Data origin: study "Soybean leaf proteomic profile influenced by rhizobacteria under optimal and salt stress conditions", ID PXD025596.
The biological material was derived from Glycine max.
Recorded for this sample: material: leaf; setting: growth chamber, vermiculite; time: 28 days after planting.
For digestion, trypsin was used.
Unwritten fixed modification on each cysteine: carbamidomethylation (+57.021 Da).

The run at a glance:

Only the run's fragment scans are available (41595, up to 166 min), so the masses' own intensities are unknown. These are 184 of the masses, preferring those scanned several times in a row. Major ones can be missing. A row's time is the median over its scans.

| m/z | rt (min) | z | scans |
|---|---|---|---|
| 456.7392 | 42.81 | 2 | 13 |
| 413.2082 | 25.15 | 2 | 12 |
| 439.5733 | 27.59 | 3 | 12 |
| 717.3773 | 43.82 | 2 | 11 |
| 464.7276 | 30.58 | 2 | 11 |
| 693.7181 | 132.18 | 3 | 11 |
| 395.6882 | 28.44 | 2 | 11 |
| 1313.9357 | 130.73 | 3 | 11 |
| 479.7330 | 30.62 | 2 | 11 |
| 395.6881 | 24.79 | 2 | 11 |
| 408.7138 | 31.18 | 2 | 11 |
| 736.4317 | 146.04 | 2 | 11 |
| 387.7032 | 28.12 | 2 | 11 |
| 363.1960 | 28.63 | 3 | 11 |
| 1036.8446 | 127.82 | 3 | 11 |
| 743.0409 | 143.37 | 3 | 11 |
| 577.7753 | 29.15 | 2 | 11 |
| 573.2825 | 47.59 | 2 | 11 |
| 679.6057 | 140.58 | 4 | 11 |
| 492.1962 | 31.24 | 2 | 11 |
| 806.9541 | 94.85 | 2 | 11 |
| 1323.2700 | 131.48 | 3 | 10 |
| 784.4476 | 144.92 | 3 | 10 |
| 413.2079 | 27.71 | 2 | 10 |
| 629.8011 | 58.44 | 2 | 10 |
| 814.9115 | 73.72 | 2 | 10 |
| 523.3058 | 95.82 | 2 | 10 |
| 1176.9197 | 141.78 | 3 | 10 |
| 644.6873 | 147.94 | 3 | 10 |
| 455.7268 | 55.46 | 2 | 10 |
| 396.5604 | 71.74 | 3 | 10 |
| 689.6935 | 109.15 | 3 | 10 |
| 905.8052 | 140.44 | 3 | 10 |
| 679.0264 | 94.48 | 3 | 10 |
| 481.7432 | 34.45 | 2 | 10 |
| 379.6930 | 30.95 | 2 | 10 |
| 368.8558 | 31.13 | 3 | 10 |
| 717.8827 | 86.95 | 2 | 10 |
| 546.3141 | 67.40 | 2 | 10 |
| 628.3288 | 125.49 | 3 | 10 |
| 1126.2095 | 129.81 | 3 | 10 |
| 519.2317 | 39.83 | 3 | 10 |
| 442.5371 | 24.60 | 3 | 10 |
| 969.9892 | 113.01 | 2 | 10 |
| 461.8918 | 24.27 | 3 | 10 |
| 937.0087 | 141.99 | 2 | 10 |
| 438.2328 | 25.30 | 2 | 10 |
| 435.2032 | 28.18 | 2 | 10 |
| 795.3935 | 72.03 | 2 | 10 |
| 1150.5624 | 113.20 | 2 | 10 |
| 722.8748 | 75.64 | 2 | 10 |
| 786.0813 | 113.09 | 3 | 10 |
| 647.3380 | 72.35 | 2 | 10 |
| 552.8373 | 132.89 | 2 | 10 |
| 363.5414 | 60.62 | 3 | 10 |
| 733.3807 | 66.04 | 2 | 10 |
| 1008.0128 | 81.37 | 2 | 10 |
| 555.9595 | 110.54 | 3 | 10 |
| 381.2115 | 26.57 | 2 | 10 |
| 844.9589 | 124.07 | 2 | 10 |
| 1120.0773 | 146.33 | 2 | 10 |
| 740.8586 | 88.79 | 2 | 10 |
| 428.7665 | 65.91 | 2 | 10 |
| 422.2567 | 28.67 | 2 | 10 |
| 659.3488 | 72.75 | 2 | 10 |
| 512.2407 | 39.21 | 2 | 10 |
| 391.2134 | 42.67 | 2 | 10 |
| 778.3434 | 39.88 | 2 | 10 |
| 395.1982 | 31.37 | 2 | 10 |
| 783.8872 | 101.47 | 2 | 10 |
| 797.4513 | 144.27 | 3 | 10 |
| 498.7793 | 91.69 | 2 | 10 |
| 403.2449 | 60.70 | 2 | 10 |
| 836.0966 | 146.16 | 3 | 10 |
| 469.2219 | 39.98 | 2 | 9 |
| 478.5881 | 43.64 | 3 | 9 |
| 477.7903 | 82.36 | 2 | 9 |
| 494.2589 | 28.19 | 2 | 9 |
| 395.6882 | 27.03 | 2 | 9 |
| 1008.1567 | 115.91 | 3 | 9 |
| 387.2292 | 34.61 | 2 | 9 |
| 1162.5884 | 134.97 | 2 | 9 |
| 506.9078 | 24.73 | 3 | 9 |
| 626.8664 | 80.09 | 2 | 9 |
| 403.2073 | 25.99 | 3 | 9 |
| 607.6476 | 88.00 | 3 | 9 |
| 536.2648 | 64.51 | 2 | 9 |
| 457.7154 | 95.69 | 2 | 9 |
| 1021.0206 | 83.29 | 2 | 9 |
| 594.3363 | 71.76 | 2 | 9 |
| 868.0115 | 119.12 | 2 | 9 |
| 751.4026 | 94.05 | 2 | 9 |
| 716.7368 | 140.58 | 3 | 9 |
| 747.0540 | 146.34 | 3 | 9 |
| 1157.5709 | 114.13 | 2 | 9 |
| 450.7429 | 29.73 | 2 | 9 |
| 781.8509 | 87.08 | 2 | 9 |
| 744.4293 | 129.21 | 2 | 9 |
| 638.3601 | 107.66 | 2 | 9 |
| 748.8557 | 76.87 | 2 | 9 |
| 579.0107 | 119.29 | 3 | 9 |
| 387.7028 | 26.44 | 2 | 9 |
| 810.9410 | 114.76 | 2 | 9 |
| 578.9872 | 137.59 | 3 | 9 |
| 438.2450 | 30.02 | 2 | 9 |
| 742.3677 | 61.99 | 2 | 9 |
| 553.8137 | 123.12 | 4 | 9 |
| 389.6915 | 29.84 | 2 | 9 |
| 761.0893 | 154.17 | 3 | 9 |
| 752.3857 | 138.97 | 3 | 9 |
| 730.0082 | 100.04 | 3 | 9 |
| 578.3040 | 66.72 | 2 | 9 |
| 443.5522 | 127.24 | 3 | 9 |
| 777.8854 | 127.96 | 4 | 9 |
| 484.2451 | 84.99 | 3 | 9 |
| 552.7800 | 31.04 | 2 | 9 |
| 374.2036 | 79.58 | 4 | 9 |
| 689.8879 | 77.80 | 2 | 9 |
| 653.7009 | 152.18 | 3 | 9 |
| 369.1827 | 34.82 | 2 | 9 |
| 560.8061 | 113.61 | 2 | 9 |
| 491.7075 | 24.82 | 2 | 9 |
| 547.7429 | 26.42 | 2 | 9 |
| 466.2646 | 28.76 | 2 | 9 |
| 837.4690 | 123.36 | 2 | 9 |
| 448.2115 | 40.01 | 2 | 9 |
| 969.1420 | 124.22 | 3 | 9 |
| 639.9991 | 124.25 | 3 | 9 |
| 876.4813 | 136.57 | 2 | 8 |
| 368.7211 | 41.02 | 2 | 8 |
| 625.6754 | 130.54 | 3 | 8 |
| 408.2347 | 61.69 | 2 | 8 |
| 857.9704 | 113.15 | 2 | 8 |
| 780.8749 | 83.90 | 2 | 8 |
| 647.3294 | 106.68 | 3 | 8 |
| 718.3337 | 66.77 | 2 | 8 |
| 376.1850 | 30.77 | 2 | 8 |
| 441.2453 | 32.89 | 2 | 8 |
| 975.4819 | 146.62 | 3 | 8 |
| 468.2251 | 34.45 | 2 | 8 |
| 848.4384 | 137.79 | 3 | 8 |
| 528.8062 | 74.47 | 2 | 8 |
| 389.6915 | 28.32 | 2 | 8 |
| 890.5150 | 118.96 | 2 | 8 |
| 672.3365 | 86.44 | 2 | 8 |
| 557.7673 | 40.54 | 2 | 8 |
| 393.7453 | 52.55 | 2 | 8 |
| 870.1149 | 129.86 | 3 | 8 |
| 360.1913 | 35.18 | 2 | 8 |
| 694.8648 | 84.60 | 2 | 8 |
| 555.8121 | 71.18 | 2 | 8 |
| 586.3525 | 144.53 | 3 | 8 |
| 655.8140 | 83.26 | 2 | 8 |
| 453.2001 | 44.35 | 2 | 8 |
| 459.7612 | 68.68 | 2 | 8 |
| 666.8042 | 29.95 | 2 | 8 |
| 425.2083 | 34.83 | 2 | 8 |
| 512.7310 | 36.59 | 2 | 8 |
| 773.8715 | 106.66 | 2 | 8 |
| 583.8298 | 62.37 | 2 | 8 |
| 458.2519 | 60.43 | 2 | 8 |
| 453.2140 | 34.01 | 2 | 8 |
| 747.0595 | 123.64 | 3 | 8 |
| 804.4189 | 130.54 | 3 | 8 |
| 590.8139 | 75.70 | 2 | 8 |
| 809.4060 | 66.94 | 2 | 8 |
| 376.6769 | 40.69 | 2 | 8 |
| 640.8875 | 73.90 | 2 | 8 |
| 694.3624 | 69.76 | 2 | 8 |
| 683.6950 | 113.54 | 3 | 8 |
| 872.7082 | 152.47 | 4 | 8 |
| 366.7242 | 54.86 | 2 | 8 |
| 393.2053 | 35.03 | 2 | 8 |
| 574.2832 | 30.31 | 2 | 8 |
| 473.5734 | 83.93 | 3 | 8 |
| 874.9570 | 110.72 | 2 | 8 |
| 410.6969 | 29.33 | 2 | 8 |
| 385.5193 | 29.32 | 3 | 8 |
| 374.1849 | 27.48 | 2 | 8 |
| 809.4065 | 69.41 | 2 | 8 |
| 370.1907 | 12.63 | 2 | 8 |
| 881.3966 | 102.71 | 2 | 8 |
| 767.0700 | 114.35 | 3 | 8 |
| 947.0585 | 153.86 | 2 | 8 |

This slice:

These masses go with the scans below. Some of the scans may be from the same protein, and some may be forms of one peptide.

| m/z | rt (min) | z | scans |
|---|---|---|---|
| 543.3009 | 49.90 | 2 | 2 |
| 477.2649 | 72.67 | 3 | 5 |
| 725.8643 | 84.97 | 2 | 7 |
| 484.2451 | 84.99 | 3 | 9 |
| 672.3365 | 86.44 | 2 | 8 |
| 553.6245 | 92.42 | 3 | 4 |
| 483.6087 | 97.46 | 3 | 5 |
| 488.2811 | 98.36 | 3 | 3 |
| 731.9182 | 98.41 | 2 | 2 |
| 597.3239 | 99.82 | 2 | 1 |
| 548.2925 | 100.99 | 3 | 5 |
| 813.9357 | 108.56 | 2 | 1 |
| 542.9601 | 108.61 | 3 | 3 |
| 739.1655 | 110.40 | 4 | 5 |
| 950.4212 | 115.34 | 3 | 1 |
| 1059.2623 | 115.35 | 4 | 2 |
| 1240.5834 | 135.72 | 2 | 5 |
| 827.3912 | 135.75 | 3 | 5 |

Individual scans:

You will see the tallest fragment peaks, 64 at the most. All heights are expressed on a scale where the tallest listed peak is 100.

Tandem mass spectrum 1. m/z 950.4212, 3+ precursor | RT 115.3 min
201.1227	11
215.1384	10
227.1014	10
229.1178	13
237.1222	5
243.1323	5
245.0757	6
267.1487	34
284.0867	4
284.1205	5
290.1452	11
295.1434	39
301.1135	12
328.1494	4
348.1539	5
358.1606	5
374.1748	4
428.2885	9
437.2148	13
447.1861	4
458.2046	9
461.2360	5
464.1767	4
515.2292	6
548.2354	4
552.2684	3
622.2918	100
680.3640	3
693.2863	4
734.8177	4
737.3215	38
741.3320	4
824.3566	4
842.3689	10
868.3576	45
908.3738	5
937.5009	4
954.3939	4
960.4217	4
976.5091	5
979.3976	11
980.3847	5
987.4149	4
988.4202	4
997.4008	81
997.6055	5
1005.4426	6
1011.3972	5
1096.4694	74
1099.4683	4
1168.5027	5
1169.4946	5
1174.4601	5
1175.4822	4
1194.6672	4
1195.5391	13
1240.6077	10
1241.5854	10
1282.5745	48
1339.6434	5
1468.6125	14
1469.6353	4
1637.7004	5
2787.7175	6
Explained peaks: 290.1452: y2 | 437.2148: y3 | 622.2918: y5 | 737.3215: y6 | 868.3576: y7 | 997.4008: y8 | 1096.4694: y9 | 1195.5391: y10 | 1282.5745: y11 | 295.1434: b2 | 458.2046: b3 | 515.2292: b4 | 741.3320: b6 | 842.3689: b7 | 1005.4426: b8 | 1168.5027: b9 | 1468.6125: b12 | 979.3976: y8-18 | 980.3847: y8-17 | 824.3566: b7-18 | 987.4149: b8-18 | 1637.7004: b14-17 | 267.1487: a2 | 201.1227: internal-EV-28 | 227.1014: internal-PE | 229.1178: internal-EV | 301.1135: internal-GNE | 328.1494: internal-PET | 447.1861: internal-YGPE | 464.1767: internal-YGNE | 988.4202: b8-18 isotope
Candidate: FFYGPETYYGNEVSVVEMDGQFDR
Certainty: 99%
Alternatives: nothing close
Probably mixed in: LTYTLDEIEGPFEVTSDGTVKFEEK, charge 3, m/z 949.79; its peaks: 215.1384: b2 | 552.2684: y4 | 680.3640: y5 | 937.5009: y8 | 1240.6077: y11

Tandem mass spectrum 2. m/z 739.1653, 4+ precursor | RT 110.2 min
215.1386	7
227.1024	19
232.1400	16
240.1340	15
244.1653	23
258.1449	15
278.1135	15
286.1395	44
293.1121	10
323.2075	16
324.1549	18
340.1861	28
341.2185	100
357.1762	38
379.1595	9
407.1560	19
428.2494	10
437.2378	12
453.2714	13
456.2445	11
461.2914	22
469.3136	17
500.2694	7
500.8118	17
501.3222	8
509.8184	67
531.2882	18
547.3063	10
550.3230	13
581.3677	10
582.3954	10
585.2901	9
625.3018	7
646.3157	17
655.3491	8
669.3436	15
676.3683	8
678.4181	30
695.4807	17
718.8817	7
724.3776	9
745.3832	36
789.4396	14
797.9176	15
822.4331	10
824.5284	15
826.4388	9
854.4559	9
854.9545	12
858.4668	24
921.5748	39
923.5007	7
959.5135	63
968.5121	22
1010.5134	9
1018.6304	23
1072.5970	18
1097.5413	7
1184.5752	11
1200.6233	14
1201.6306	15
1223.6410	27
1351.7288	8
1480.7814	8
Explained peaks: 244.1653: y2 | 341.2185: y3 | 469.3136: y4 | 582.3954: y5 | 695.4807: y6 | 824.5284: y7 | 921.5748: y8 | 461.2914: y8^2 | 1018.6304: y9 | 509.8184: y9^2 | 286.1395: b3 | 357.1762: b4 | 456.2445: b5 | 585.2901: b6 | 1200.6233: b11 | 669.3436: b12^2 | 718.8817: b13^2 | 797.9176: b15^2 | 854.4559: b16^2 | 968.5121: b18^2 | 323.2075: y3-18 | 500.8118: y9-18^2 | 959.5135: b18-18^2 | 258.1449: a3 | 428.2494: a5 | 227.1024: internal-PE | 324.1549: internal-PPE | 340.1861: internal-PEL | 437.2378: internal-PPEL | 453.2714: internal-PELI | 550.3230: internal-PPELI | 581.3677: internal-PELIK | 678.4181: internal-PPELIK | 724.3776: internal-PIYNHV | 854.9545: b16^2 isotope | 1201.6306: b11 isotope
Candidate: DGIAVEKPIYNHVTGLLDPPELIKPPK
Certainty: 99%
Alternatives: nothing close
Probably mixed in: GGYEITIVDALDGR, charge 2, m/z 739.88; its peaks: 232.1400: y2 | 278.1135: b3 | 407.1560: b4 | 531.2882: y5 | 646.3157: y6 | 745.3832: y7 | 858.4668: y8 | 1072.5970: y10

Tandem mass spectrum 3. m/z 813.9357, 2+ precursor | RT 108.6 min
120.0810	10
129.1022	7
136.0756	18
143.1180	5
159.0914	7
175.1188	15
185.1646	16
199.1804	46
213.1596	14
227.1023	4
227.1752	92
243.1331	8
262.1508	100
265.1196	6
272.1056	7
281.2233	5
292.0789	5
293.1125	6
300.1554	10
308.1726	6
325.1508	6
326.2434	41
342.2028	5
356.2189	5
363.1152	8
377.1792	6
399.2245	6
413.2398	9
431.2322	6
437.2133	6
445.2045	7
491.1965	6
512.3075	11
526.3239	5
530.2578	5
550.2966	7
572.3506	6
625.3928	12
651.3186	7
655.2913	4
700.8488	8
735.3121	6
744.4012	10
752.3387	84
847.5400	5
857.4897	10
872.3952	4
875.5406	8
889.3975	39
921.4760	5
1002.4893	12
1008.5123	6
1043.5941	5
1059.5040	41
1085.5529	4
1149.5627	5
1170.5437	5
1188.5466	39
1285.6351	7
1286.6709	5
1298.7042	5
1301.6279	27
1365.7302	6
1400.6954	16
Explained peaks: 175.1188: y1 | 262.1508: y2 | 377.1792: y3 | 655.2913: y5 | 752.3387: y6 | 889.3975: y7 | 445.2045: y7^2 | 1002.4893: y8 | 1059.5040: y9 | 530.2578: y9^2 | 1188.5466: y10 | 1301.6279: y11 | 651.3186: y11^2 | 1400.6954: y12 | 700.8488: y12^2 | 227.1752: b2 | 326.2434: b3 | 625.3928: b6 | 875.5406: b8 | 1365.7302: b12 | 735.3121: y6-17 | 1170.5437: y10-18 | 199.1804: a2 | 847.5400: a8 | 185.1646: internal-LV-28 | 213.1596: internal-LV | 243.1331: internal-IE | 300.1554: internal-IEG | 308.1726: internal-GLH | 342.2028: internal-VIE | 399.2245: internal-VIEG | 413.2398: internal-IEGL | 437.2133: internal-EGLH | 491.1965: internal-PMFD | 120.0810: imm(F)
Candidate: ILVIEGLHPMFDSR
Certainty: 99%
Alternatives: nothing close

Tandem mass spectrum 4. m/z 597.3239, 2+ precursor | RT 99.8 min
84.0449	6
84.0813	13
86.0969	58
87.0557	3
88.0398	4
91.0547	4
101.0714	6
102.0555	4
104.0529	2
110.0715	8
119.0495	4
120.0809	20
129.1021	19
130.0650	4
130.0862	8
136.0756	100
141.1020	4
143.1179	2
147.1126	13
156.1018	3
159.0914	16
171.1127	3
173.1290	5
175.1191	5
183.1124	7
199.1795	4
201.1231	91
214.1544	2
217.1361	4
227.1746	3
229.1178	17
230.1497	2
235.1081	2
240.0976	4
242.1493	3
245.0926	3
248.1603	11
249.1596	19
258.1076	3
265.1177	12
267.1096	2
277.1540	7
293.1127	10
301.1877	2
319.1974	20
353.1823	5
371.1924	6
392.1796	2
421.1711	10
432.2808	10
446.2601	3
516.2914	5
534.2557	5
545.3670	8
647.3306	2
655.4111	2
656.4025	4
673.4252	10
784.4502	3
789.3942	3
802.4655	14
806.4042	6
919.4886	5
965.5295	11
Explained peaks: 147.1126: y1 | 248.1603: y2 | 319.1974: y3 | 432.2808: y4 | 545.3670: y5 | 673.4252: y6 | 802.4655: y7 | 965.5295: y8 | 229.1178: b2 | 392.1796: b3 | 129.1021: y1-18 | 130.0862: y1-17 | 230.1497: y2-18 | 301.1877: y3-18 | 655.4111: y6-18 | 656.4025: y6-17 | 784.4502: y7-18 | 88.0398: a1 | 201.1231: a2 | 199.1795: internal-LI-28 | 214.1544: internal-QL-28 | 227.1746: internal-LI | 240.0976: internal-EQ-18 | 242.1493: internal-QL | 249.1596: internal-LY-28 | 258.1076: internal-EQ | 265.1177: internal-YE-28 | 277.1540: internal-LY | 293.1127: internal-YE | 353.1823: internal-EQL-18 | 371.1924: internal-EQL | 421.1711: internal-YEQ | 534.2557: internal-LYEQ | 84.0449: imm(E-18) | 84.0813: imm(K-17) | 86.0969: imm(L/I) | 101.0714: imm(Q) | 102.0555: imm(E) | 136.0756: imm(Y)
Candidate: DLYEQLIATK
Certainty: 99%
Alternatives: nothing close

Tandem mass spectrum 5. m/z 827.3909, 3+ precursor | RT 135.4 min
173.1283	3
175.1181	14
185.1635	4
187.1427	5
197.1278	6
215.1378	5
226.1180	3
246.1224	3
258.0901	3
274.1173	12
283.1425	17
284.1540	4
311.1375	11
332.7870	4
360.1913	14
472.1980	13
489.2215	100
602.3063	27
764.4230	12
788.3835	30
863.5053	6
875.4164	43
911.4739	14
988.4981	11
Explained peaks: 175.1181: y1 | 489.2215: y4 | 602.3063: y5 | 788.3835: y6 | 875.4164: y7 | 988.4981: y8 | 311.1375: b2 | 472.1980: y4-17 | 283.1425: a2 | 187.1427: internal-TI-28 | 197.1278: internal-PV | 215.1378: internal-TI | 246.1224: internal-SW-28 | 258.0901: internal-PC | 274.1173: internal-SW | 360.1913: internal-PVY
Candidate: YFSPVYLFDDGSTISWIPCGR
Certainty: 90%
Alternatives: nothing close

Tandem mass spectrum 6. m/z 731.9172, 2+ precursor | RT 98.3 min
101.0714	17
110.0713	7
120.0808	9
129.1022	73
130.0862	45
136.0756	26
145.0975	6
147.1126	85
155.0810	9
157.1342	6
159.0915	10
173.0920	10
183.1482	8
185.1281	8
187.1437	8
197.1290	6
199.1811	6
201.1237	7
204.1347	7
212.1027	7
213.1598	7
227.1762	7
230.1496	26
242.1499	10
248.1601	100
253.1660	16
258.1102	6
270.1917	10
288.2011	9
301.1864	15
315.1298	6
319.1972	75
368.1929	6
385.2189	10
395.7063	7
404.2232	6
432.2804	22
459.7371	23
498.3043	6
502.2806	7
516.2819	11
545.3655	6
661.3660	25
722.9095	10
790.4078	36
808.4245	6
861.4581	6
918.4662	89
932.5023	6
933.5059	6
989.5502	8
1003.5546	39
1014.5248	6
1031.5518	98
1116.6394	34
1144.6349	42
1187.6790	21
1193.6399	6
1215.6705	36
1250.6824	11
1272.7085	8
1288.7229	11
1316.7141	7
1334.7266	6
Relative to scan 4, this peptide measures about 269.19 Da heavier. The peaks in common include scan 4's y1, y2, y3, y4 and y5. Moved by the same mass: that scan's b2 to 498.3043 (b4 here), b3 to 661.3660 (b5 here).
Explained peaks: 147.1126: y1 | 248.1601: y2 | 319.1972: y3 | 432.2804: y4 | 545.3655: y5 | 1193.6399: y10 | 270.1917: b2 | 385.2189: b3 | 498.3043: b4 | 661.3660: b5 | 790.4078: b6 | 395.7063: b6^2 | 918.4662: b7 | 459.7371: b7^2 | 1031.5518: b8 | 516.2819: b8^2 | 1144.6349: b9 | 1215.6705: b10 | 1316.7141: b11 | 129.1022: y1-18 | 130.0862: y1-17 | 230.1496: y2-18 | 301.1864: y3-18 | 253.1660: b2-17 | 368.1929: b3-17 | 1014.5248: b8-17 | 1003.5546: a8 | 1116.6394: a9 | 1187.6790: a10 | 1288.7229: a11 | 722.9095: precursor-18^2 | 145.0975: internal-AT-28 | 155.0810: internal-AT-18 | 157.1342: internal-IA-28 | 173.0920: internal-AT | 185.1281: internal-IA | 199.1811: internal-LI-28 | 227.1762: internal-LI | 242.1499: internal-QL | 258.1102: internal-EQ | 101.0714: imm(Q) | 136.0756: imm(Y)
Candidate: IRDLYEQLIATK
Certainty: 99%
Alternatives: nothing close

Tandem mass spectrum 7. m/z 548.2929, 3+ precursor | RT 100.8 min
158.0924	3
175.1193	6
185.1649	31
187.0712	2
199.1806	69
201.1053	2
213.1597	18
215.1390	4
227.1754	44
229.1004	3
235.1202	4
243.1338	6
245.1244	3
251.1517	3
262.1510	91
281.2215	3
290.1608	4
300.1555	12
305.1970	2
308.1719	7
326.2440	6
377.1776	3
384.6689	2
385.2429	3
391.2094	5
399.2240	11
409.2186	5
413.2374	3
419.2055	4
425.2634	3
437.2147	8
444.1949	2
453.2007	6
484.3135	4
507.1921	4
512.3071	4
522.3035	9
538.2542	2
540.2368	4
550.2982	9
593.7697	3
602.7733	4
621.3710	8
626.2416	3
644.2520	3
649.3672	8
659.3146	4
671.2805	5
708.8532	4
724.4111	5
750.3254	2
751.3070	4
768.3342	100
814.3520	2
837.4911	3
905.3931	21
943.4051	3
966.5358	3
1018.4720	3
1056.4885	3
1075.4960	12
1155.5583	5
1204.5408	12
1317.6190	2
Explained peaks: 175.1193: y1 | 262.1510: y2 | 377.1776: y3 | 540.2368: y4 | 671.2805: y5 | 768.3342: y6 | 384.6689: y6^2 | 905.3931: y7 | 453.2007: y7^2 | 1018.4720: y8 | 1075.4960: y9 | 538.2542: y9^2 | 1204.5408: y10 | 602.7733: y10^2 | 1317.6190: y11 | 659.3146: y11^2 | 708.8532: y12^2 | 227.1754: b2 | 326.2440: b3 | 158.0924: y1-17 | 245.1244: y2-17 | 750.3254: y6-18 | 751.3070: y6-17 | 444.1949: y7-18^2 | 593.7697: y10-18^2 | 199.1806: a2 | 185.1649: internal-LV-28 | 187.0712: internal-EG | 201.1053: internal-PM-28 | 213.1597: internal-LV | 215.1390: internal-IE-28 | 229.1004: internal-PM | 235.1202: internal-HP | 243.1338: internal-IE | 251.1517: internal-LH | 300.1555: internal-IEG | 308.1719: internal-GLH | 399.2240: internal-VIEG | 413.2374: internal-IEGL | 437.2147: internal-EGLH | 507.1921: internal-PMYD
Candidate: ILVIEGLHPMYDSR
Certainty: 98%
Alternatives: nothing close

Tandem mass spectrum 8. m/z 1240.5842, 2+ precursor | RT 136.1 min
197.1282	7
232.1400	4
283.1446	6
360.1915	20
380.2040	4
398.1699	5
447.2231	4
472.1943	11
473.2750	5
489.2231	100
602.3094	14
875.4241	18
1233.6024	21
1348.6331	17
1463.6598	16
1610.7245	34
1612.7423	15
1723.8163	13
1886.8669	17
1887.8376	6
Same neutral mass as scan 5, at another charge. The peaks in common include scan 5's y4, y5 and y7.
Explained peaks: 232.1400: y2 | 489.2231: y4 | 602.3094: y5 | 875.4241: y7 | 1233.6024: y11 | 1348.6331: y12 | 1463.6598: y13 | 1610.7245: y14 | 1723.8163: y15 | 1886.8669: y16 | 398.1699: b3 | 472.1943: y4-17 | 283.1446: a2 | 197.1282: internal-PV | 360.1915: internal-PVY | 447.2231: internal-SPVY | 473.2750: internal-PVYL
Candidate: YFSPVYLFDDGSTISWIPCGR
Certainty: 99%
Alternatives: nothing close

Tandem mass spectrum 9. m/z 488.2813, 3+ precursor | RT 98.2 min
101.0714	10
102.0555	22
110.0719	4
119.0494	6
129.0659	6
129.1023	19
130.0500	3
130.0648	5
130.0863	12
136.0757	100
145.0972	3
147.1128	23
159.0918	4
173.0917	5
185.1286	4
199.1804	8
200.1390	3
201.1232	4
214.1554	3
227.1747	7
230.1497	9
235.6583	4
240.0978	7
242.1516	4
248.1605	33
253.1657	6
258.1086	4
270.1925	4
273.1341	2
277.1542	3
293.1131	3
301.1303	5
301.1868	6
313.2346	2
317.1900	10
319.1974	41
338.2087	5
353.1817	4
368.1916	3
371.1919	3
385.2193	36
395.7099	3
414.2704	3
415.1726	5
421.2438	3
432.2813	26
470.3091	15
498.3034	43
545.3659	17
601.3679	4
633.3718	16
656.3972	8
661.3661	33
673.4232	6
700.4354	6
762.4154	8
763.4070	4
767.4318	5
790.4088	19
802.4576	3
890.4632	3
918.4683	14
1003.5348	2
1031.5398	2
Same neutral mass as scan 6, at another charge and at about the same time. Shared peaks include scan 6's b6, b6^2, b7, y1, y2, y3, y4 and y5.
Explained peaks: 147.1128: y1 | 248.1605: y2 | 319.1974: y3 | 432.2813: y4 | 545.3659: y5 | 673.4232: y6 | 270.1925: b2 | 385.2193: b3 | 498.3034: b4 | 661.3661: b5 | 790.4088: b6 | 395.7099: b6^2 | 918.4683: b7 | 129.1023: y1-18 | 130.0863: y1-17 | 230.1497: y2-18 | 301.1868: y3-18 | 414.2704: y4-18 | 656.3972: y6-17 | 253.1657: b2-17 | 368.1916: b3-17 | 470.3091: a4 | 633.3718: a5 | 762.4154: a6 | 145.0972: internal-AT-28 | 173.0917: internal-AT | 185.1286: internal-IA | 199.1804: internal-LI-28 | 214.1554: internal-QL-28 | 227.1747: internal-LI | 240.0978: internal-EQ-18 | 242.1516: internal-QL | 258.1086: internal-EQ | 277.1542: internal-LY | 293.1131: internal-YE | 353.1817: internal-EQL-18 | 371.1919: internal-EQL | 101.0714: imm(Q) | 102.0555: imm(E) | 136.0757: imm(Y)
Candidate: IRDLYEQLIATK
Certainty: 99%
Alternatives: nothing close

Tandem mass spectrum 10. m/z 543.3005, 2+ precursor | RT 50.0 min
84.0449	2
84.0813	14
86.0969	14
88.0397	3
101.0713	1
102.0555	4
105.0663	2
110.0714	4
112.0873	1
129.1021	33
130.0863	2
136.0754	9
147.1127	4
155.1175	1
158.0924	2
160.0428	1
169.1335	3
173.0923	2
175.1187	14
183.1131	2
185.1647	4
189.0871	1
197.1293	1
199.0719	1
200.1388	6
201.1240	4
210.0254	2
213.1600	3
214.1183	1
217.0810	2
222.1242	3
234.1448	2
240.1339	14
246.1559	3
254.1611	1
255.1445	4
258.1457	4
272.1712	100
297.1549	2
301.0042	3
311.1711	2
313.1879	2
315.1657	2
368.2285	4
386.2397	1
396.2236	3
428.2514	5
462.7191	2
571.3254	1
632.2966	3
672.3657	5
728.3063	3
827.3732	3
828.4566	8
Explained peaks: 175.1187: y1 | 272.1712: y2 | 672.3657: y6 | 828.4566: y8 | 258.1457: b2 | 315.1657: b3 | 158.0924: y1-17 | 254.1611: y2-18 | 255.1445: y2-17 | 240.1339: b2-18 | 297.1549: b3-18 | 396.2236: b4-18 | 102.0555: a1 | 173.0923: internal-TA | 183.1131: internal-VT-18 | 201.1240: internal-VT | 386.2397: internal-KGVT | 84.0449: imm(E-18) | 84.0813: imm(K-17) | 86.0969: imm(L/I) | 88.0397: imm(D) | 112.0873: imm(R-17)
Candidate: EKGVTALDPR
Certainty: 99%
Alternatives: nothing close

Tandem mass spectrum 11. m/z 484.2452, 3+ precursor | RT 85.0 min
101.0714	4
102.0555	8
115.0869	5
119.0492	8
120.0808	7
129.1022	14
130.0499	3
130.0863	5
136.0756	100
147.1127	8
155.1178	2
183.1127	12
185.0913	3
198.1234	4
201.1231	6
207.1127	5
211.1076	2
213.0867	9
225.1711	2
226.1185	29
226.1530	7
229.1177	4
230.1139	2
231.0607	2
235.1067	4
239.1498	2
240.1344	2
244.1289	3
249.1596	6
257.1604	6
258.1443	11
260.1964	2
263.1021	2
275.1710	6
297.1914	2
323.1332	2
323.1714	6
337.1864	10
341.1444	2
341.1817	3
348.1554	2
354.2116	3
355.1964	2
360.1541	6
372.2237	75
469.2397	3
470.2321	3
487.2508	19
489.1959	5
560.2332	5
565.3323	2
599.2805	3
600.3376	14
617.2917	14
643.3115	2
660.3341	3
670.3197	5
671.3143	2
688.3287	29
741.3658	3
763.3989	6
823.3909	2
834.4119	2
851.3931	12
Explained peaks: 147.1127: y1 | 275.1710: y2 | 372.2237: y3 | 487.2508: y4 | 244.1289: y4^2 | 600.3376: y5 | 763.3989: y6 | 226.1530: b2 | 341.1817: b3 | 617.2917: b5 | 688.3287: b6 | 851.3931: b7 | 129.1022: y1-18 | 130.0863: y1-17 | 257.1604: y2-18 | 258.1443: y2-17 | 354.2116: y3-18 | 355.1964: y3-17 | 469.2397: y4-18 | 323.1714: b3-18 | 599.2805: b5-18 | 670.3197: b6-18 | 660.3341: a6 | 185.0913: internal-PD-28 | 198.1234: internal-PQ-28 | 201.1231: internal-ID-28 | 207.1127: internal-AY-28 | 213.0867: internal-PD | 226.1185: internal-PQ | 229.1177: internal-ID | 235.1067: internal-AY | 263.1021: internal-DF | 341.1444: internal-DPQ | 348.1554: internal-FEA | 360.1541: internal-PDF | 489.1959: internal-PDFE | 560.2332: internal-PDFEA | 101.0714: imm(Q) | 102.0555: imm(E) | 120.0808: imm(F) | 136.0756: imm(Y)
Candidate: KPDFEAYIDPQK
Certainty: 99%
Alternatives: nothing close

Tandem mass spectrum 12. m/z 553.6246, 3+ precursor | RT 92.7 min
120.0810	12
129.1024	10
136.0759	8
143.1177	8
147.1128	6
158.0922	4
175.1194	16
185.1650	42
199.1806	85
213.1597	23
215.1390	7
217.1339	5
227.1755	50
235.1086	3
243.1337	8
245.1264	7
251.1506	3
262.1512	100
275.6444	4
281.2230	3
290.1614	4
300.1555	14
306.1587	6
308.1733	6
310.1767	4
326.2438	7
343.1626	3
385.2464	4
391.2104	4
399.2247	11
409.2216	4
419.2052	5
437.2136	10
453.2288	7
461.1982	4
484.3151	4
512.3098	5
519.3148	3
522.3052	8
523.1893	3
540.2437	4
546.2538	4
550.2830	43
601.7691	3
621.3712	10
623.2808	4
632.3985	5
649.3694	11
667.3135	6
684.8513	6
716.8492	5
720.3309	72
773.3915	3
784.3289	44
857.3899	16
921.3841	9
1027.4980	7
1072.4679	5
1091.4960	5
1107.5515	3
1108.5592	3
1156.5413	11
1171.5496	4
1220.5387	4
Compared with scan 7, this peptide measures about 16.00 Da heavier. Shared peaks include that scan's b2, b3, y1, y2 and y4. Moved by the same mass, divided by the ion's charge: that scan's y6 to 784.3289, y7 to 921.3841, y7^2 to 461.1982, y9 to 1091.4960, y9^2 to 546.2538.
Explained peaks: 175.1194: y1 | 262.1512: y2 | 540.2437: y4 | 784.3289: y6 | 921.3841: y7 | 461.1982: y7^2 | 1091.4960: y9 | 546.2538: y9^2 | 1220.5387: y10 | 667.3135: y11^2 | 716.8492: y12^2 | 773.3915: y13^2 | 227.1755: b2 | 326.2438: b3 | 158.0922: y1-17 | 245.1264: y2-17 | 623.2808: y5-64 | 720.3309: y6-64 | 857.3899: y7-64 | 1027.4980: y9-64 | 1156.5413: y10-64 | 601.7691: y10-18^2 | 684.8513: y12-64^2 | 199.1806: a2 | 185.1650: internal-LV-28 | 213.1597: internal-LV | 215.1390: internal-IE-28 | 243.1337: internal-IE | 251.1506: internal-LH | 300.1555: internal-IEG | 308.1733: internal-GLH | 399.2247: internal-VIEG | 437.2136: internal-EGLH | 523.1893: internal-PM(ox)YD | 136.0759: imm(Y)
Candidate: ILVIEGLHPM(ox)YDSR
Certainty: 99%
Alternatives: nothing close

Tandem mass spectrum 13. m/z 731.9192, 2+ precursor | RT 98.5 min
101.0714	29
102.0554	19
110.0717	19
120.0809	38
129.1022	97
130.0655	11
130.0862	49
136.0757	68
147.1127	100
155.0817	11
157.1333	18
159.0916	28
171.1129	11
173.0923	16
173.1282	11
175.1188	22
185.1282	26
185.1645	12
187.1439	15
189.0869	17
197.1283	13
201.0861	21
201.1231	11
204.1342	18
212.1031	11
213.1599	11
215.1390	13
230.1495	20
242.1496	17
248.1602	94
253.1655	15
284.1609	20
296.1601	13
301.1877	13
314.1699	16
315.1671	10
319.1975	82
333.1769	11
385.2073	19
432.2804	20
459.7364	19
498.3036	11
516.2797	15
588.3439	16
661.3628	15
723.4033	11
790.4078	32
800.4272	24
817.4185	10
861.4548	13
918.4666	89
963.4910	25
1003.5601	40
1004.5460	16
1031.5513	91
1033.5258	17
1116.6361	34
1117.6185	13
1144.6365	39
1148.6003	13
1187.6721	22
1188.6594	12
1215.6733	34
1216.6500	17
Same neutral mass as scan 9, in a different charge state and at about the same time. Shared peaks include scan 9's b4, b5, b6, b7, y1, y2, y3 and y4.
Explained peaks: 147.1127: y1 | 248.1602: y2 | 319.1975: y3 | 432.2804: y4 | 498.3036: b4 | 661.3628: b5 | 790.4078: b6 | 918.4666: b7 | 459.7364: b7^2 | 1031.5513: b8 | 516.2797: b8^2 | 1144.6365: b9 | 1215.6733: b10 | 129.1022: y1-18 | 130.0862: y1-17 | 230.1495: y2-18 | 301.1877: y3-18 | 253.1655: b2-17 | 1003.5601: a8 | 1116.6361: a9 | 1187.6721: a10 | 723.4033: precursor-17^2 | 155.0817: internal-AT-18 | 157.1333: internal-IA-28 | 173.0923: internal-AT | 185.1282: internal-IA | 242.1496: internal-QL | 101.0714: imm(Q) | 102.0554: imm(E) | 136.0757: imm(Y)
Candidate: IRDLYEQLIATK
Certainty: 99%
Alternatives: nothing close
Probably mixed in: EAIAIYPDLSNVR, charge 2, m/z 730.89; its peaks: 175.1188: y1 | 201.0861: b2 | 314.1699: b3 | 385.2073: b4 | 588.3439: y5 | 800.4272: y7 | 963.4910: y8

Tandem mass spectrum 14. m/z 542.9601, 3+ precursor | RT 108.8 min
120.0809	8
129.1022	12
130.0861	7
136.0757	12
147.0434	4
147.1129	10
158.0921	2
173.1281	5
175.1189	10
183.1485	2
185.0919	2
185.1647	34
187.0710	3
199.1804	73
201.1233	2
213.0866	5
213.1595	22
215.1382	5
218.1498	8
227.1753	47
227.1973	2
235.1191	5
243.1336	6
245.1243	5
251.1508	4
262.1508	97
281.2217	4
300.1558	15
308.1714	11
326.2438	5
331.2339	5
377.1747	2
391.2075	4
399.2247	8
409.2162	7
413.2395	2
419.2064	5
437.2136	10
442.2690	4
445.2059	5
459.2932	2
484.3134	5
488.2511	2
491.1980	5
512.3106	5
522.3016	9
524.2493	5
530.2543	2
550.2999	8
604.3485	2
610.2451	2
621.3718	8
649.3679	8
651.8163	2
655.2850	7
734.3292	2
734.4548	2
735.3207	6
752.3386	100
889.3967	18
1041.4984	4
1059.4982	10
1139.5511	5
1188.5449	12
Same neutral mass as scan 3, in a different charge state and at about the same time. Recurring here: scan 3's y3, y5, y6, y7, y7^2, y9, y9^2 and y10.
Explained peaks: 175.1189: y1 | 262.1508: y2 | 377.1747: y3 | 524.2493: y4 | 655.2850: y5 | 752.3386: y6 | 889.3967: y7 | 445.2059: y7^2 | 1059.4982: y9 | 530.2543: y9^2 | 1188.5449: y10 | 227.1753: b2 | 326.2438: b3 | 158.0921: y1-17 | 245.1243: y2-17 | 734.3292: y6-18 | 1041.4984: y9-18 | 199.1804: a2 | 185.1647: internal-LV-28 | 187.0710: internal-EG | 213.1595: internal-LV | 215.1382: internal-IE-28 | 235.1191: internal-HP | 243.1336: internal-IE | 251.1508: internal-LH | 300.1558: internal-IEG | 308.1714: internal-GLH | 399.2247: internal-VIEG | 413.2395: internal-IEGL | 437.2136: internal-EGLH | 491.1980: internal-PMFD | 120.0809: imm(F)
Candidate: ILVIEGLHPMFDSR
Certainty: 99%
Alternatives: nothing close

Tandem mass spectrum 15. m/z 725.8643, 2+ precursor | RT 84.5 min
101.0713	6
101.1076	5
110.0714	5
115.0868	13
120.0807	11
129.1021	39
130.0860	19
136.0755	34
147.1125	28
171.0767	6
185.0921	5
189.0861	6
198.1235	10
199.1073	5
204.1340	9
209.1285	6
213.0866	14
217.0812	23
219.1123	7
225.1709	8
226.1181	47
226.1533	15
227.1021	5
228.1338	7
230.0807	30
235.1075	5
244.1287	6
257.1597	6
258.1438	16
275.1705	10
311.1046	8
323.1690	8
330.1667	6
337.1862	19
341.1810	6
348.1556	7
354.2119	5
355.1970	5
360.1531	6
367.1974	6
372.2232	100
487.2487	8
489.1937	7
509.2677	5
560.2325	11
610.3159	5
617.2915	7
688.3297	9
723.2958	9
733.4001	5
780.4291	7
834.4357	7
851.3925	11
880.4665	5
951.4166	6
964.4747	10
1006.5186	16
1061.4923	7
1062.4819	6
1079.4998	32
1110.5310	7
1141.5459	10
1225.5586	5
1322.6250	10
The same neutral mass as scan 11, at another charge and at about the same time. Shared peaks include that scan's b3, b5, b6, b7, y1, y2, y3 and y4.
Explained peaks: 147.1125: y1 | 275.1705: y2 | 372.2232: y3 | 487.2487: y4 | 834.4357: y7 | 1225.5586: y10 | 1322.6250: y11 | 226.1533: b2 | 341.1810: b3 | 617.2915: b5 | 688.3297: b6 | 851.3925: b7 | 964.4747: b8 | 1079.4998: b9 | 129.1021: y1-18 | 130.0860: y1-17 | 257.1597: y2-18 | 258.1438: y2-17 | 354.2119: y3-18 | 355.1970: y3-17 | 209.1285: b2-17 | 323.1690: b3-18 | 1061.4923: b9-18 | 1062.4819: b9-17 | 101.1076: a1 | 185.0921: internal-PD-28 | 198.1235: internal-PQ-28 | 213.0866: internal-PD | 226.1181: internal-PQ | 235.1075: internal-AY | 348.1556: internal-FEA | 360.1531: internal-PDF | 489.1937: internal-PDFE | 560.2325: internal-PDFEA | 723.2958: internal-PDFEAY | 101.0713: imm(Q) | 120.0807: imm(F) | 136.0755: imm(Y)
Candidate: KPDFEAYIDPQK
Certainty: 99%
Alternatives: nothing close

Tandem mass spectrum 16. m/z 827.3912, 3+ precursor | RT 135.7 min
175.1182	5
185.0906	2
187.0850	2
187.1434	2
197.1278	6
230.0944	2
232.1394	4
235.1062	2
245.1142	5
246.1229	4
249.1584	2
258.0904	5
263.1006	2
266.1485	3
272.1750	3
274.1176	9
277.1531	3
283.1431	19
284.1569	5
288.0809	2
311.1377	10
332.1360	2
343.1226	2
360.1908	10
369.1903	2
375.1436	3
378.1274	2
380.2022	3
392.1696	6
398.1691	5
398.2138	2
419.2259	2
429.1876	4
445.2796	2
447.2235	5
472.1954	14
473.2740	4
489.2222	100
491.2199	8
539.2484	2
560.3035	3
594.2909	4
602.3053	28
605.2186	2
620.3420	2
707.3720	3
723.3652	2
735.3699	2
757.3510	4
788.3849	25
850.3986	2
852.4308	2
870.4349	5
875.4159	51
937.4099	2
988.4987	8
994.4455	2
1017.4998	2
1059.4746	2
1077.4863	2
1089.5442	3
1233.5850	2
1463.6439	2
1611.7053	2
Same precursor as scan 5 and at about the same time. Recurring here: that scan's b2, y1, y4, y5, y6, y7 and y8.
Explained peaks: 175.1182: y1 | 232.1394: y2 | 392.1696: y3 | 489.2222: y4 | 245.1142: y4^2 | 602.3053: y5 | 788.3849: y6 | 875.4159: y7 | 988.4987: y8 | 1089.5442: y9 | 1463.6439: y13 | 311.1377: b2 | 398.1691: b3 | 594.2909: b5 | 757.3510: b6 | 870.4349: b7 | 1017.4998: b8 | 375.1436: y3-17 | 472.1954: y4-17 | 852.4308: b7-18 | 283.1431: a2 | 185.0906: internal-SP | 197.1278: internal-PV | 230.0944: internal-PC-28 | 235.1062: internal-FS | 246.1229: internal-SW-28 | 249.1584: internal-YL-28 | 258.0904: internal-PC | 263.1006: internal-FD | 266.1485: internal-SPV-18 | 274.1176: internal-SW | 277.1531: internal-YL | 284.1569: internal-SPV | 288.0809: internal-DDG | 360.1908: internal-PVY | 378.1274: internal-FDD | 447.2235: internal-SPVY | 473.2740: internal-PVYL | 539.2484: internal-YLFD | 620.3420: internal-PVYLF | 735.3699: internal-PVYLFD
Candidate: YFSPVYLFDDGSTISWIPCGR
Certainty: 99%
Alternatives: nothing close

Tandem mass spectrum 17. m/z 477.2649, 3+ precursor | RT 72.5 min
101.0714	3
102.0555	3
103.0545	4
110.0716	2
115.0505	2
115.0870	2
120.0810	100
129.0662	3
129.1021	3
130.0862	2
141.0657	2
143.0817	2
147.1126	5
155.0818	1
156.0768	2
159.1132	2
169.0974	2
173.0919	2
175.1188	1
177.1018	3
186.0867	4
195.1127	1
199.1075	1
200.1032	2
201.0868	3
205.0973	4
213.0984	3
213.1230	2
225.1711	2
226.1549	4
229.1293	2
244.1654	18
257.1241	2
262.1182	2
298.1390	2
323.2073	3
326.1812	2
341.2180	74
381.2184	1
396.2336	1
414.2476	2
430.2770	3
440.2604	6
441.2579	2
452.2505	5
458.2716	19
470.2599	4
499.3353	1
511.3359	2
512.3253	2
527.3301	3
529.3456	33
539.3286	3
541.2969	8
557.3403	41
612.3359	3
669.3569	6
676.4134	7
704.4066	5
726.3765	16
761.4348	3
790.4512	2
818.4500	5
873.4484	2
Explained peaks: 147.1126: y1 | 244.1654: y2 | 341.2180: y3 | 470.2599: y4 | 541.2969: y5 | 612.3359: y6 | 669.3569: y7 | 726.3765: y8 | 873.4484: y9 | 458.2716: b4 | 557.3403: b5 | 704.4066: b6 | 761.4348: b7 | 381.2184: b7^2 | 818.4500: b8 | 129.1021: y1-18 | 130.0862: y1-17 | 226.1549: y2-18 | 323.2073: y3-18 | 452.2505: y4-18 | 440.2604: b4-18 | 539.3286: b5-18 | 430.2770: a4 | 529.3456: a5 | 676.4134: a6 | 790.4512: a8 | 101.0714: internal-GA-28 | 115.0505: internal-GG | 115.0870: internal-AA-28 | 129.0662: internal-GA | 143.0817: internal-AA | 173.0919: internal-AE-28 | 177.1018: internal-FG-28 | 186.0867: internal-GGA | 195.1127: internal-PP | 200.1032: internal-GAA | 201.0868: internal-AE | 205.0973: internal-FG | 257.1241: internal-GGAA | 262.1182: internal-FGG | 298.1390: internal-AEP | 102.0555: imm(E) | 120.0810: imm(F)
Candidate: RLTSVFGGAAEPPK
Certainty: 99%
Alternatives: nothing close

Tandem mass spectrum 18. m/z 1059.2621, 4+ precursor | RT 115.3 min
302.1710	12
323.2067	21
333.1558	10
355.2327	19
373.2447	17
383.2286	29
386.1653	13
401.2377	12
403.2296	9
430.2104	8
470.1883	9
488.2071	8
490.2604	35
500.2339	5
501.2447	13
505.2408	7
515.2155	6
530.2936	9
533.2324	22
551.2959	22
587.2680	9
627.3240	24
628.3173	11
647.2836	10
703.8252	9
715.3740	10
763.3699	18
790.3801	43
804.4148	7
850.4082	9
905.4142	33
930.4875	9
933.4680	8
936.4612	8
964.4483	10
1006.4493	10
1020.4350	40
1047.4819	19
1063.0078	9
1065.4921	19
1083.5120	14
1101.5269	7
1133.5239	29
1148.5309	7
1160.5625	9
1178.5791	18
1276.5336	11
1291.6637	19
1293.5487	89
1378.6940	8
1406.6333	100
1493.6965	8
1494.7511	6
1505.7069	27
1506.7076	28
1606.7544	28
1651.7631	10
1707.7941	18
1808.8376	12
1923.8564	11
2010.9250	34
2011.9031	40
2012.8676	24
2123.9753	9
Explained peaks: 403.2296: y3 | 490.2604: y4 | 627.3240: y5 | 790.3801: y6 | 905.4142: y7 | 1020.4350: y8 | 1133.5239: y9 | 1293.5487: y10 | 647.2836: y10^2 | 1406.6333: y11 | 703.8252: y11^2 | 1505.7069: y12 | 1606.7544: y13 | 1707.7941: y14 | 1808.8376: y15 | 1923.8564: y16 | 2010.9250: y17 | 2123.9753: y18 | 302.1710: b3 | 401.2377: b4 | 804.4148: b9 | 933.4680: b10 | 1276.5336: y10-17 | 1160.5625: y20-18^2 | 383.2286: b4-18 | 530.2936: b5-18 | 715.3740: b8-18 | 373.2447: a4 | 323.2067: internal-PPK | 333.1558: internal-FGGA | 501.2447: internal-YHSL | 551.2959: internal-PPKGGN | 1506.7076: y12 isotope
Candidate: LTSVFGGAAEPPKGGNPDSNTLISDTTTVICLDDYHSLDR
Certainty: 99%
Alternatives: nothing close

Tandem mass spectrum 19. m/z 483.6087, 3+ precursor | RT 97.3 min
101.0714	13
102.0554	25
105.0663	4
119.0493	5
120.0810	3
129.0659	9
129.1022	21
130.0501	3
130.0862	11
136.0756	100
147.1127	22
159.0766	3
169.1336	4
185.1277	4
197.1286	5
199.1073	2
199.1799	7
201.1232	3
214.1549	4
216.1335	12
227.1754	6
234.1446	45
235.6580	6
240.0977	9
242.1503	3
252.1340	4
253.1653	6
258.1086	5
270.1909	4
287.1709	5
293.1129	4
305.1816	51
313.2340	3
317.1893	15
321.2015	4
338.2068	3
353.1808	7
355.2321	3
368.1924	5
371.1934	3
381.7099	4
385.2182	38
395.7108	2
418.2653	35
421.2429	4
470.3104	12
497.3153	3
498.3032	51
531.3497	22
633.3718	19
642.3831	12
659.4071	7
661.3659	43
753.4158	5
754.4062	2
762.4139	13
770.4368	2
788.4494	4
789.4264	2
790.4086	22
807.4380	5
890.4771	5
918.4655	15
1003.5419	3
Explained peaks: 147.1127: y1 | 234.1446: y2 | 305.1816: y3 | 418.2653: y4 | 531.3497: y5 | 659.4071: y6 | 788.4494: y7 | 270.1909: b2 | 385.2182: b3 | 498.3032: b4 | 661.3659: b5 | 790.4086: b6 | 395.7108: b6^2 | 918.4655: b7 | 129.1022: y1-18 | 130.0862: y1-17 | 216.1335: y2-18 | 287.1709: y3-18 | 201.1232: y4-17^2 | 642.3831: y6-17 | 321.2015: y6-18^2 | 770.4368: y7-18 | 253.1653: b2-17 | 368.1924: b3-17 | 470.3104: a4 | 633.3718: a5 | 762.4139: a6 | 890.4771: a7 | 159.0766: internal-AS | 185.1277: internal-IA | 199.1799: internal-LI-28 | 214.1549: internal-QL-28 | 227.1754: internal-LI | 240.0977: internal-EQ-18 | 242.1503: internal-QL | 258.1086: internal-EQ | 293.1129: internal-YE | 353.1808: internal-EQL-18 | 355.2321: internal-QLI | 371.1934: internal-EQL | 101.0714: imm(Q) | 102.0554: imm(E) | 136.0756: imm(Y)
Candidate: IRDLYEQLIASK
Certainty: 99%
Alternatives: nothing close

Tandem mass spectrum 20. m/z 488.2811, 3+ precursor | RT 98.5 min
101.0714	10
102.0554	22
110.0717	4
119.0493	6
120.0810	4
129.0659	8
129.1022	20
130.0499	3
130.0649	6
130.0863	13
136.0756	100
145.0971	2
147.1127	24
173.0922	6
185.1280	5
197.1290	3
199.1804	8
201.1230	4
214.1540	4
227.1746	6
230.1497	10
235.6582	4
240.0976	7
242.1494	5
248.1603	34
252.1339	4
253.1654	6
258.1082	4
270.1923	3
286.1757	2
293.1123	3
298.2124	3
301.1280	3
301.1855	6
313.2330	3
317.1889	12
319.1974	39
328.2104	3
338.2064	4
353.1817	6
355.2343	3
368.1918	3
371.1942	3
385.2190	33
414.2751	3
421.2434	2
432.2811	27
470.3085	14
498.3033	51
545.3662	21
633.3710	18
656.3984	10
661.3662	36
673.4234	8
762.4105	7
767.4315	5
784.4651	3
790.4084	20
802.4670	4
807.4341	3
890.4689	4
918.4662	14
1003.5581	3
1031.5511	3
The same precursor as scan 9 and at about the same time. The peaks in common include that scan's b6, b7, y1, y2, y3, y4, y5 and y6.
Explained peaks: 147.1127: y1 | 248.1603: y2 | 319.1974: y3 | 432.2811: y4 | 545.3662: y5 | 673.4234: y6 | 802.4670: y7 | 270.1923: b2 | 385.2190: b3 | 498.3033: b4 | 661.3662: b5 | 790.4084: b6 | 918.4662: b7 | 1031.5511: b8 | 129.1022: y1-18 | 130.0863: y1-17 | 230.1497: y2-18 | 301.1855: y3-18 | 414.2751: y4-18 | 656.3984: y6-17 | 328.2104: y6-18^2 | 253.1654: b2-17 | 368.1918: b3-17 | 470.3085: a4 | 633.3710: a5 | 762.4105: a6 | 890.4689: a7 | 1003.5581: a8 | 145.0971: internal-AT-28 | 173.0922: internal-AT | 185.1280: internal-IA | 199.1804: internal-LI-28 | 214.1540: internal-QL-28 | 227.1746: internal-LI | 240.0976: internal-EQ-18 | 242.1494: internal-QL | 258.1082: internal-EQ | 286.1757: internal-IAT | 293.1123: internal-YE | 298.2124: internal-LIA | 353.1817: internal-EQL-18 | 355.2343: internal-QLI | 371.1942: internal-EQL | 101.0714: imm(Q) | 102.0554: imm(E) | 136.0756: imm(Y)
Candidate: IRDLYEQLIATK
Certainty: 99%
Alternatives: nothing close

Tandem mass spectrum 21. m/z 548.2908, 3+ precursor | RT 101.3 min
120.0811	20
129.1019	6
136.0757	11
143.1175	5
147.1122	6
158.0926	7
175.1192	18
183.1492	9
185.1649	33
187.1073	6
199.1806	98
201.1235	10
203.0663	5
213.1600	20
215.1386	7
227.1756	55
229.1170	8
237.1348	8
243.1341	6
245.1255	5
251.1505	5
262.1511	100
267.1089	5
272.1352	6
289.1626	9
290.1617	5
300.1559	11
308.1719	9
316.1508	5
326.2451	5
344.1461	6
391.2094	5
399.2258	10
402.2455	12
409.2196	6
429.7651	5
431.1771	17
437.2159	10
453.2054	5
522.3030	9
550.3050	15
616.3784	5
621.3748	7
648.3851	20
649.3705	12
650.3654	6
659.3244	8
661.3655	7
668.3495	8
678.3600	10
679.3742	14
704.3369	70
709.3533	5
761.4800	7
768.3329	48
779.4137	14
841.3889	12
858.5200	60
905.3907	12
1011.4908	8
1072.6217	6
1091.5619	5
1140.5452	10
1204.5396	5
The same precursor as scan 7 and at about the same time. Shared peaks include that scan's b3, y1, y2, y6, y7, y7^2, y10 and y11^2.
Explained peaks: 175.1192: y1 | 262.1511: y2 | 768.3329: y6 | 905.3907: y7 | 453.2054: y7^2 | 1204.5396: y10 | 659.3244: y11^2 | 227.1756: b2 | 326.2451: b3 | 158.0926: y1-17 | 245.1255: y2-17 | 199.1806: a2 | 300.1559: internal-IEG | 308.1719: internal-GLH | 399.2258: internal-VIEG | 437.2159: internal-EGLH | 136.0757: imm(Y)
Candidate: ILVIEGLHPMYDSR
Certainty: 55%
Alternatives: ILVIEGLHPM(ox)FDSR (30%); something unlisted (15%)
The fragments do not clearly separate these candidates.

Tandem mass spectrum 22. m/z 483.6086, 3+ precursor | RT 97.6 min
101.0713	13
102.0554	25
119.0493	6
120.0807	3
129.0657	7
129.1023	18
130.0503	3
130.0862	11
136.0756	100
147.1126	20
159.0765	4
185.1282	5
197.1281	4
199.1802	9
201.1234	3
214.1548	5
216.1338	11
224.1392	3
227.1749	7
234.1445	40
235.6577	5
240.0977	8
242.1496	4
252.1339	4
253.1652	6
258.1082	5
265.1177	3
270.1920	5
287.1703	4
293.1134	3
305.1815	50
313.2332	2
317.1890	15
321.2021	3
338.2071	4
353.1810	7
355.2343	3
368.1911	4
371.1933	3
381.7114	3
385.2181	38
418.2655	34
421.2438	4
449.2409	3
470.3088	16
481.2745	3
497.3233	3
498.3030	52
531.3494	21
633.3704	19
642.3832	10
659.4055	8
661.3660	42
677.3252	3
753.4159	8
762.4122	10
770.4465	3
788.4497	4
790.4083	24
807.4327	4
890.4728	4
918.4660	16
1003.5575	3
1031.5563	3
The same precursor as scan 19 and at about the same time. The peaks in common include that scan's b7, y1, y2, y3, y4, y5, y6 and y7.
Explained peaks: 147.1126: y1 | 234.1445: y2 | 305.1815: y3 | 418.2655: y4 | 531.3494: y5 | 659.4055: y6 | 788.4497: y7 | 270.1920: b2 | 385.2181: b3 | 498.3030: b4 | 661.3660: b5 | 790.4083: b6 | 918.4660: b7 | 1031.5563: b8 | 129.1023: y1-18 | 130.0862: y1-17 | 216.1338: y2-18 | 287.1703: y3-18 | 201.1234: y4-17^2 | 642.3832: y6-17 | 321.2021: y6-18^2 | 770.4465: y7-18 | 253.1652: b2-17 | 368.1911: b3-17 | 481.2745: b4-17 | 470.3088: a4 | 633.3704: a5 | 762.4122: a6 | 890.4728: a7 | 1003.5575: a8 | 159.0765: internal-AS | 185.1282: internal-IA | 199.1802: internal-LI-28 | 214.1548: internal-QL-28 | 227.1749: internal-LI | 240.0977: internal-EQ-18 | 242.1496: internal-QL | 258.1082: internal-EQ | 265.1177: internal-YE-28 | 293.1134: internal-YE | 353.1810: internal-EQL-18 | 355.2343: internal-QLI | 371.1933: internal-EQL | 101.0713: imm(Q) | 102.0554: imm(E) | 136.0756: imm(Y)
Candidate: IRDLYEQLIASK
Certainty: 99%
Alternatives: nothing close

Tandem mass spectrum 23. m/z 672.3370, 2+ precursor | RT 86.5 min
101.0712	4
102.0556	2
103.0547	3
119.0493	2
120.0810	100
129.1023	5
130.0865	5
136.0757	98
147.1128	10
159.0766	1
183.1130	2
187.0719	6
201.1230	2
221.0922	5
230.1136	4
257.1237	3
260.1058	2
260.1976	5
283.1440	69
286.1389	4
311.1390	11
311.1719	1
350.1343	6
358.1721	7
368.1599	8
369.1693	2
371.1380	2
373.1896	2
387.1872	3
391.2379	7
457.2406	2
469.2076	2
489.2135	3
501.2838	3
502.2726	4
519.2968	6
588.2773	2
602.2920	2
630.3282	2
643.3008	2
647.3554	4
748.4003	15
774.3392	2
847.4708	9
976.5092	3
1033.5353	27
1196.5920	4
Explained peaks: 147.1128: y1 | 260.1976: y2 | 391.2379: y3 | 519.2968: y4 | 647.3554: y5 | 748.4003: y6 | 847.4708: y7 | 976.5092: y8 | 1033.5353: y9 | 1196.5920: y10 | 311.1390: b2 | 368.1599: b3 | 129.1023: y1-18 | 130.0865: y1-17 | 501.2838: y4-18 | 502.2726: y4-17 | 630.3282: y5-17 | 283.1440: a2 | 159.0766: internal-GE-28 | 183.1130: internal-VT-18 | 187.0719: internal-GE | 201.1230: internal-VT | 221.0922: internal-YG | 230.1136: internal-TQ | 257.1237: internal-QQ | 260.1058: internal-QM | 286.1389: internal-GEV | 350.1343: internal-YGE | 358.1721: internal-TQQ | 373.1896: internal-QML | 387.1872: internal-GEVT | 457.2406: internal-VTQQ | 489.2135: internal-TQQM | 101.0712: imm(Q) | 102.0556: imm(E) | 120.0810: imm(F) | 136.0757: imm(Y)
Candidate: FYGEVTQQMLK
Certainty: 99%
Alternatives: nothing close

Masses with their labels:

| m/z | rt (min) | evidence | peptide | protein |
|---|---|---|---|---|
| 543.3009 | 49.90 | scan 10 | EKGVTALDPR | Phosphoribulokinase (I1J4L6) |
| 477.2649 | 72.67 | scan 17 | RLTSVFGGAAEPPK | Phosphoribulokinase (I1J4L6) |
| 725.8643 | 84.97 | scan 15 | KPDFEAYIDPQK | Phosphoribulokinase (I1J4L6) |
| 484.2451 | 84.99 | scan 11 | KPDFEAYIDPQK | Phosphoribulokinase (I1J4L6) |
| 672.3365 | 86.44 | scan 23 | FYGEVTQQMLK | Phosphoribulokinase (I1J4L6) |
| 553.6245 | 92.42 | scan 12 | ILVIEGLHPM(ox)YDSR | a variant or close relative of Phosphoribulokinase (I1J4L6) |
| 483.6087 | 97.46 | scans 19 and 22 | IRDLYEQLIASK | Phosphoribulokinase (I1J4L6) |
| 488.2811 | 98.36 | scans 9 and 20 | IRDLYEQLIATK | a variant or close relative of Phosphoribulokinase (I1J4L6) |
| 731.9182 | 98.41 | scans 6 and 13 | IRDLYEQLIATK | a variant or close relative of Phosphoribulokinase (I1J4L6) |
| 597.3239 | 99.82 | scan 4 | DLYEQLIATK | a variant or close relative of Phosphoribulokinase (I1J4L6) |
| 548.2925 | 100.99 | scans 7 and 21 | ILVIEGLHPMYDSR | a variant or close relative of Phosphoribulokinase (I1J4L6) |
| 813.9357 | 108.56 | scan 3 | ILVIEGLHPMFDSR | Phosphoribulokinase (I1J4L6) |
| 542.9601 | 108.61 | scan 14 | ILVIEGLHPMFDSR | Phosphoribulokinase (I1J4L6) |
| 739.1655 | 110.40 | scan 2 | DGIAVEKPIYNHVTGLLDPPELIKPPK | Phosphoribulokinase (I1J4L6) |
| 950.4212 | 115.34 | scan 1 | FFYGPETYYGNEVSVVEMDGQFDR | Phosphoribulokinase (I1J4L6) |
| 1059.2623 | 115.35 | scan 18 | LTSVFGGAAEPPKGGNPDSNTLISDTTTVICLDDYHSLDR | Phosphoribulokinase (I1J4L6) |
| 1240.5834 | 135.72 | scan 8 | YFSPVYLFDDGSTISWIPCGR | Phosphoribulokinase (I1J4L6) |
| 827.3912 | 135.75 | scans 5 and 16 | YFSPVYLFDDGSTISWIPCGR | Phosphoribulokinase (I1J4L6) |

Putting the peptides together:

- Scans 1, 2, 3, 4, 5, 6, 7, 8, 9, 10, 11, 12, 13, 14, 15, 16, 17, 18, 19, 20, 22 and 23: 13 peptides of Phosphoribulokinase (LOC100777515, I1J4L6) or of its close relatives. Scan 21 may belong here too.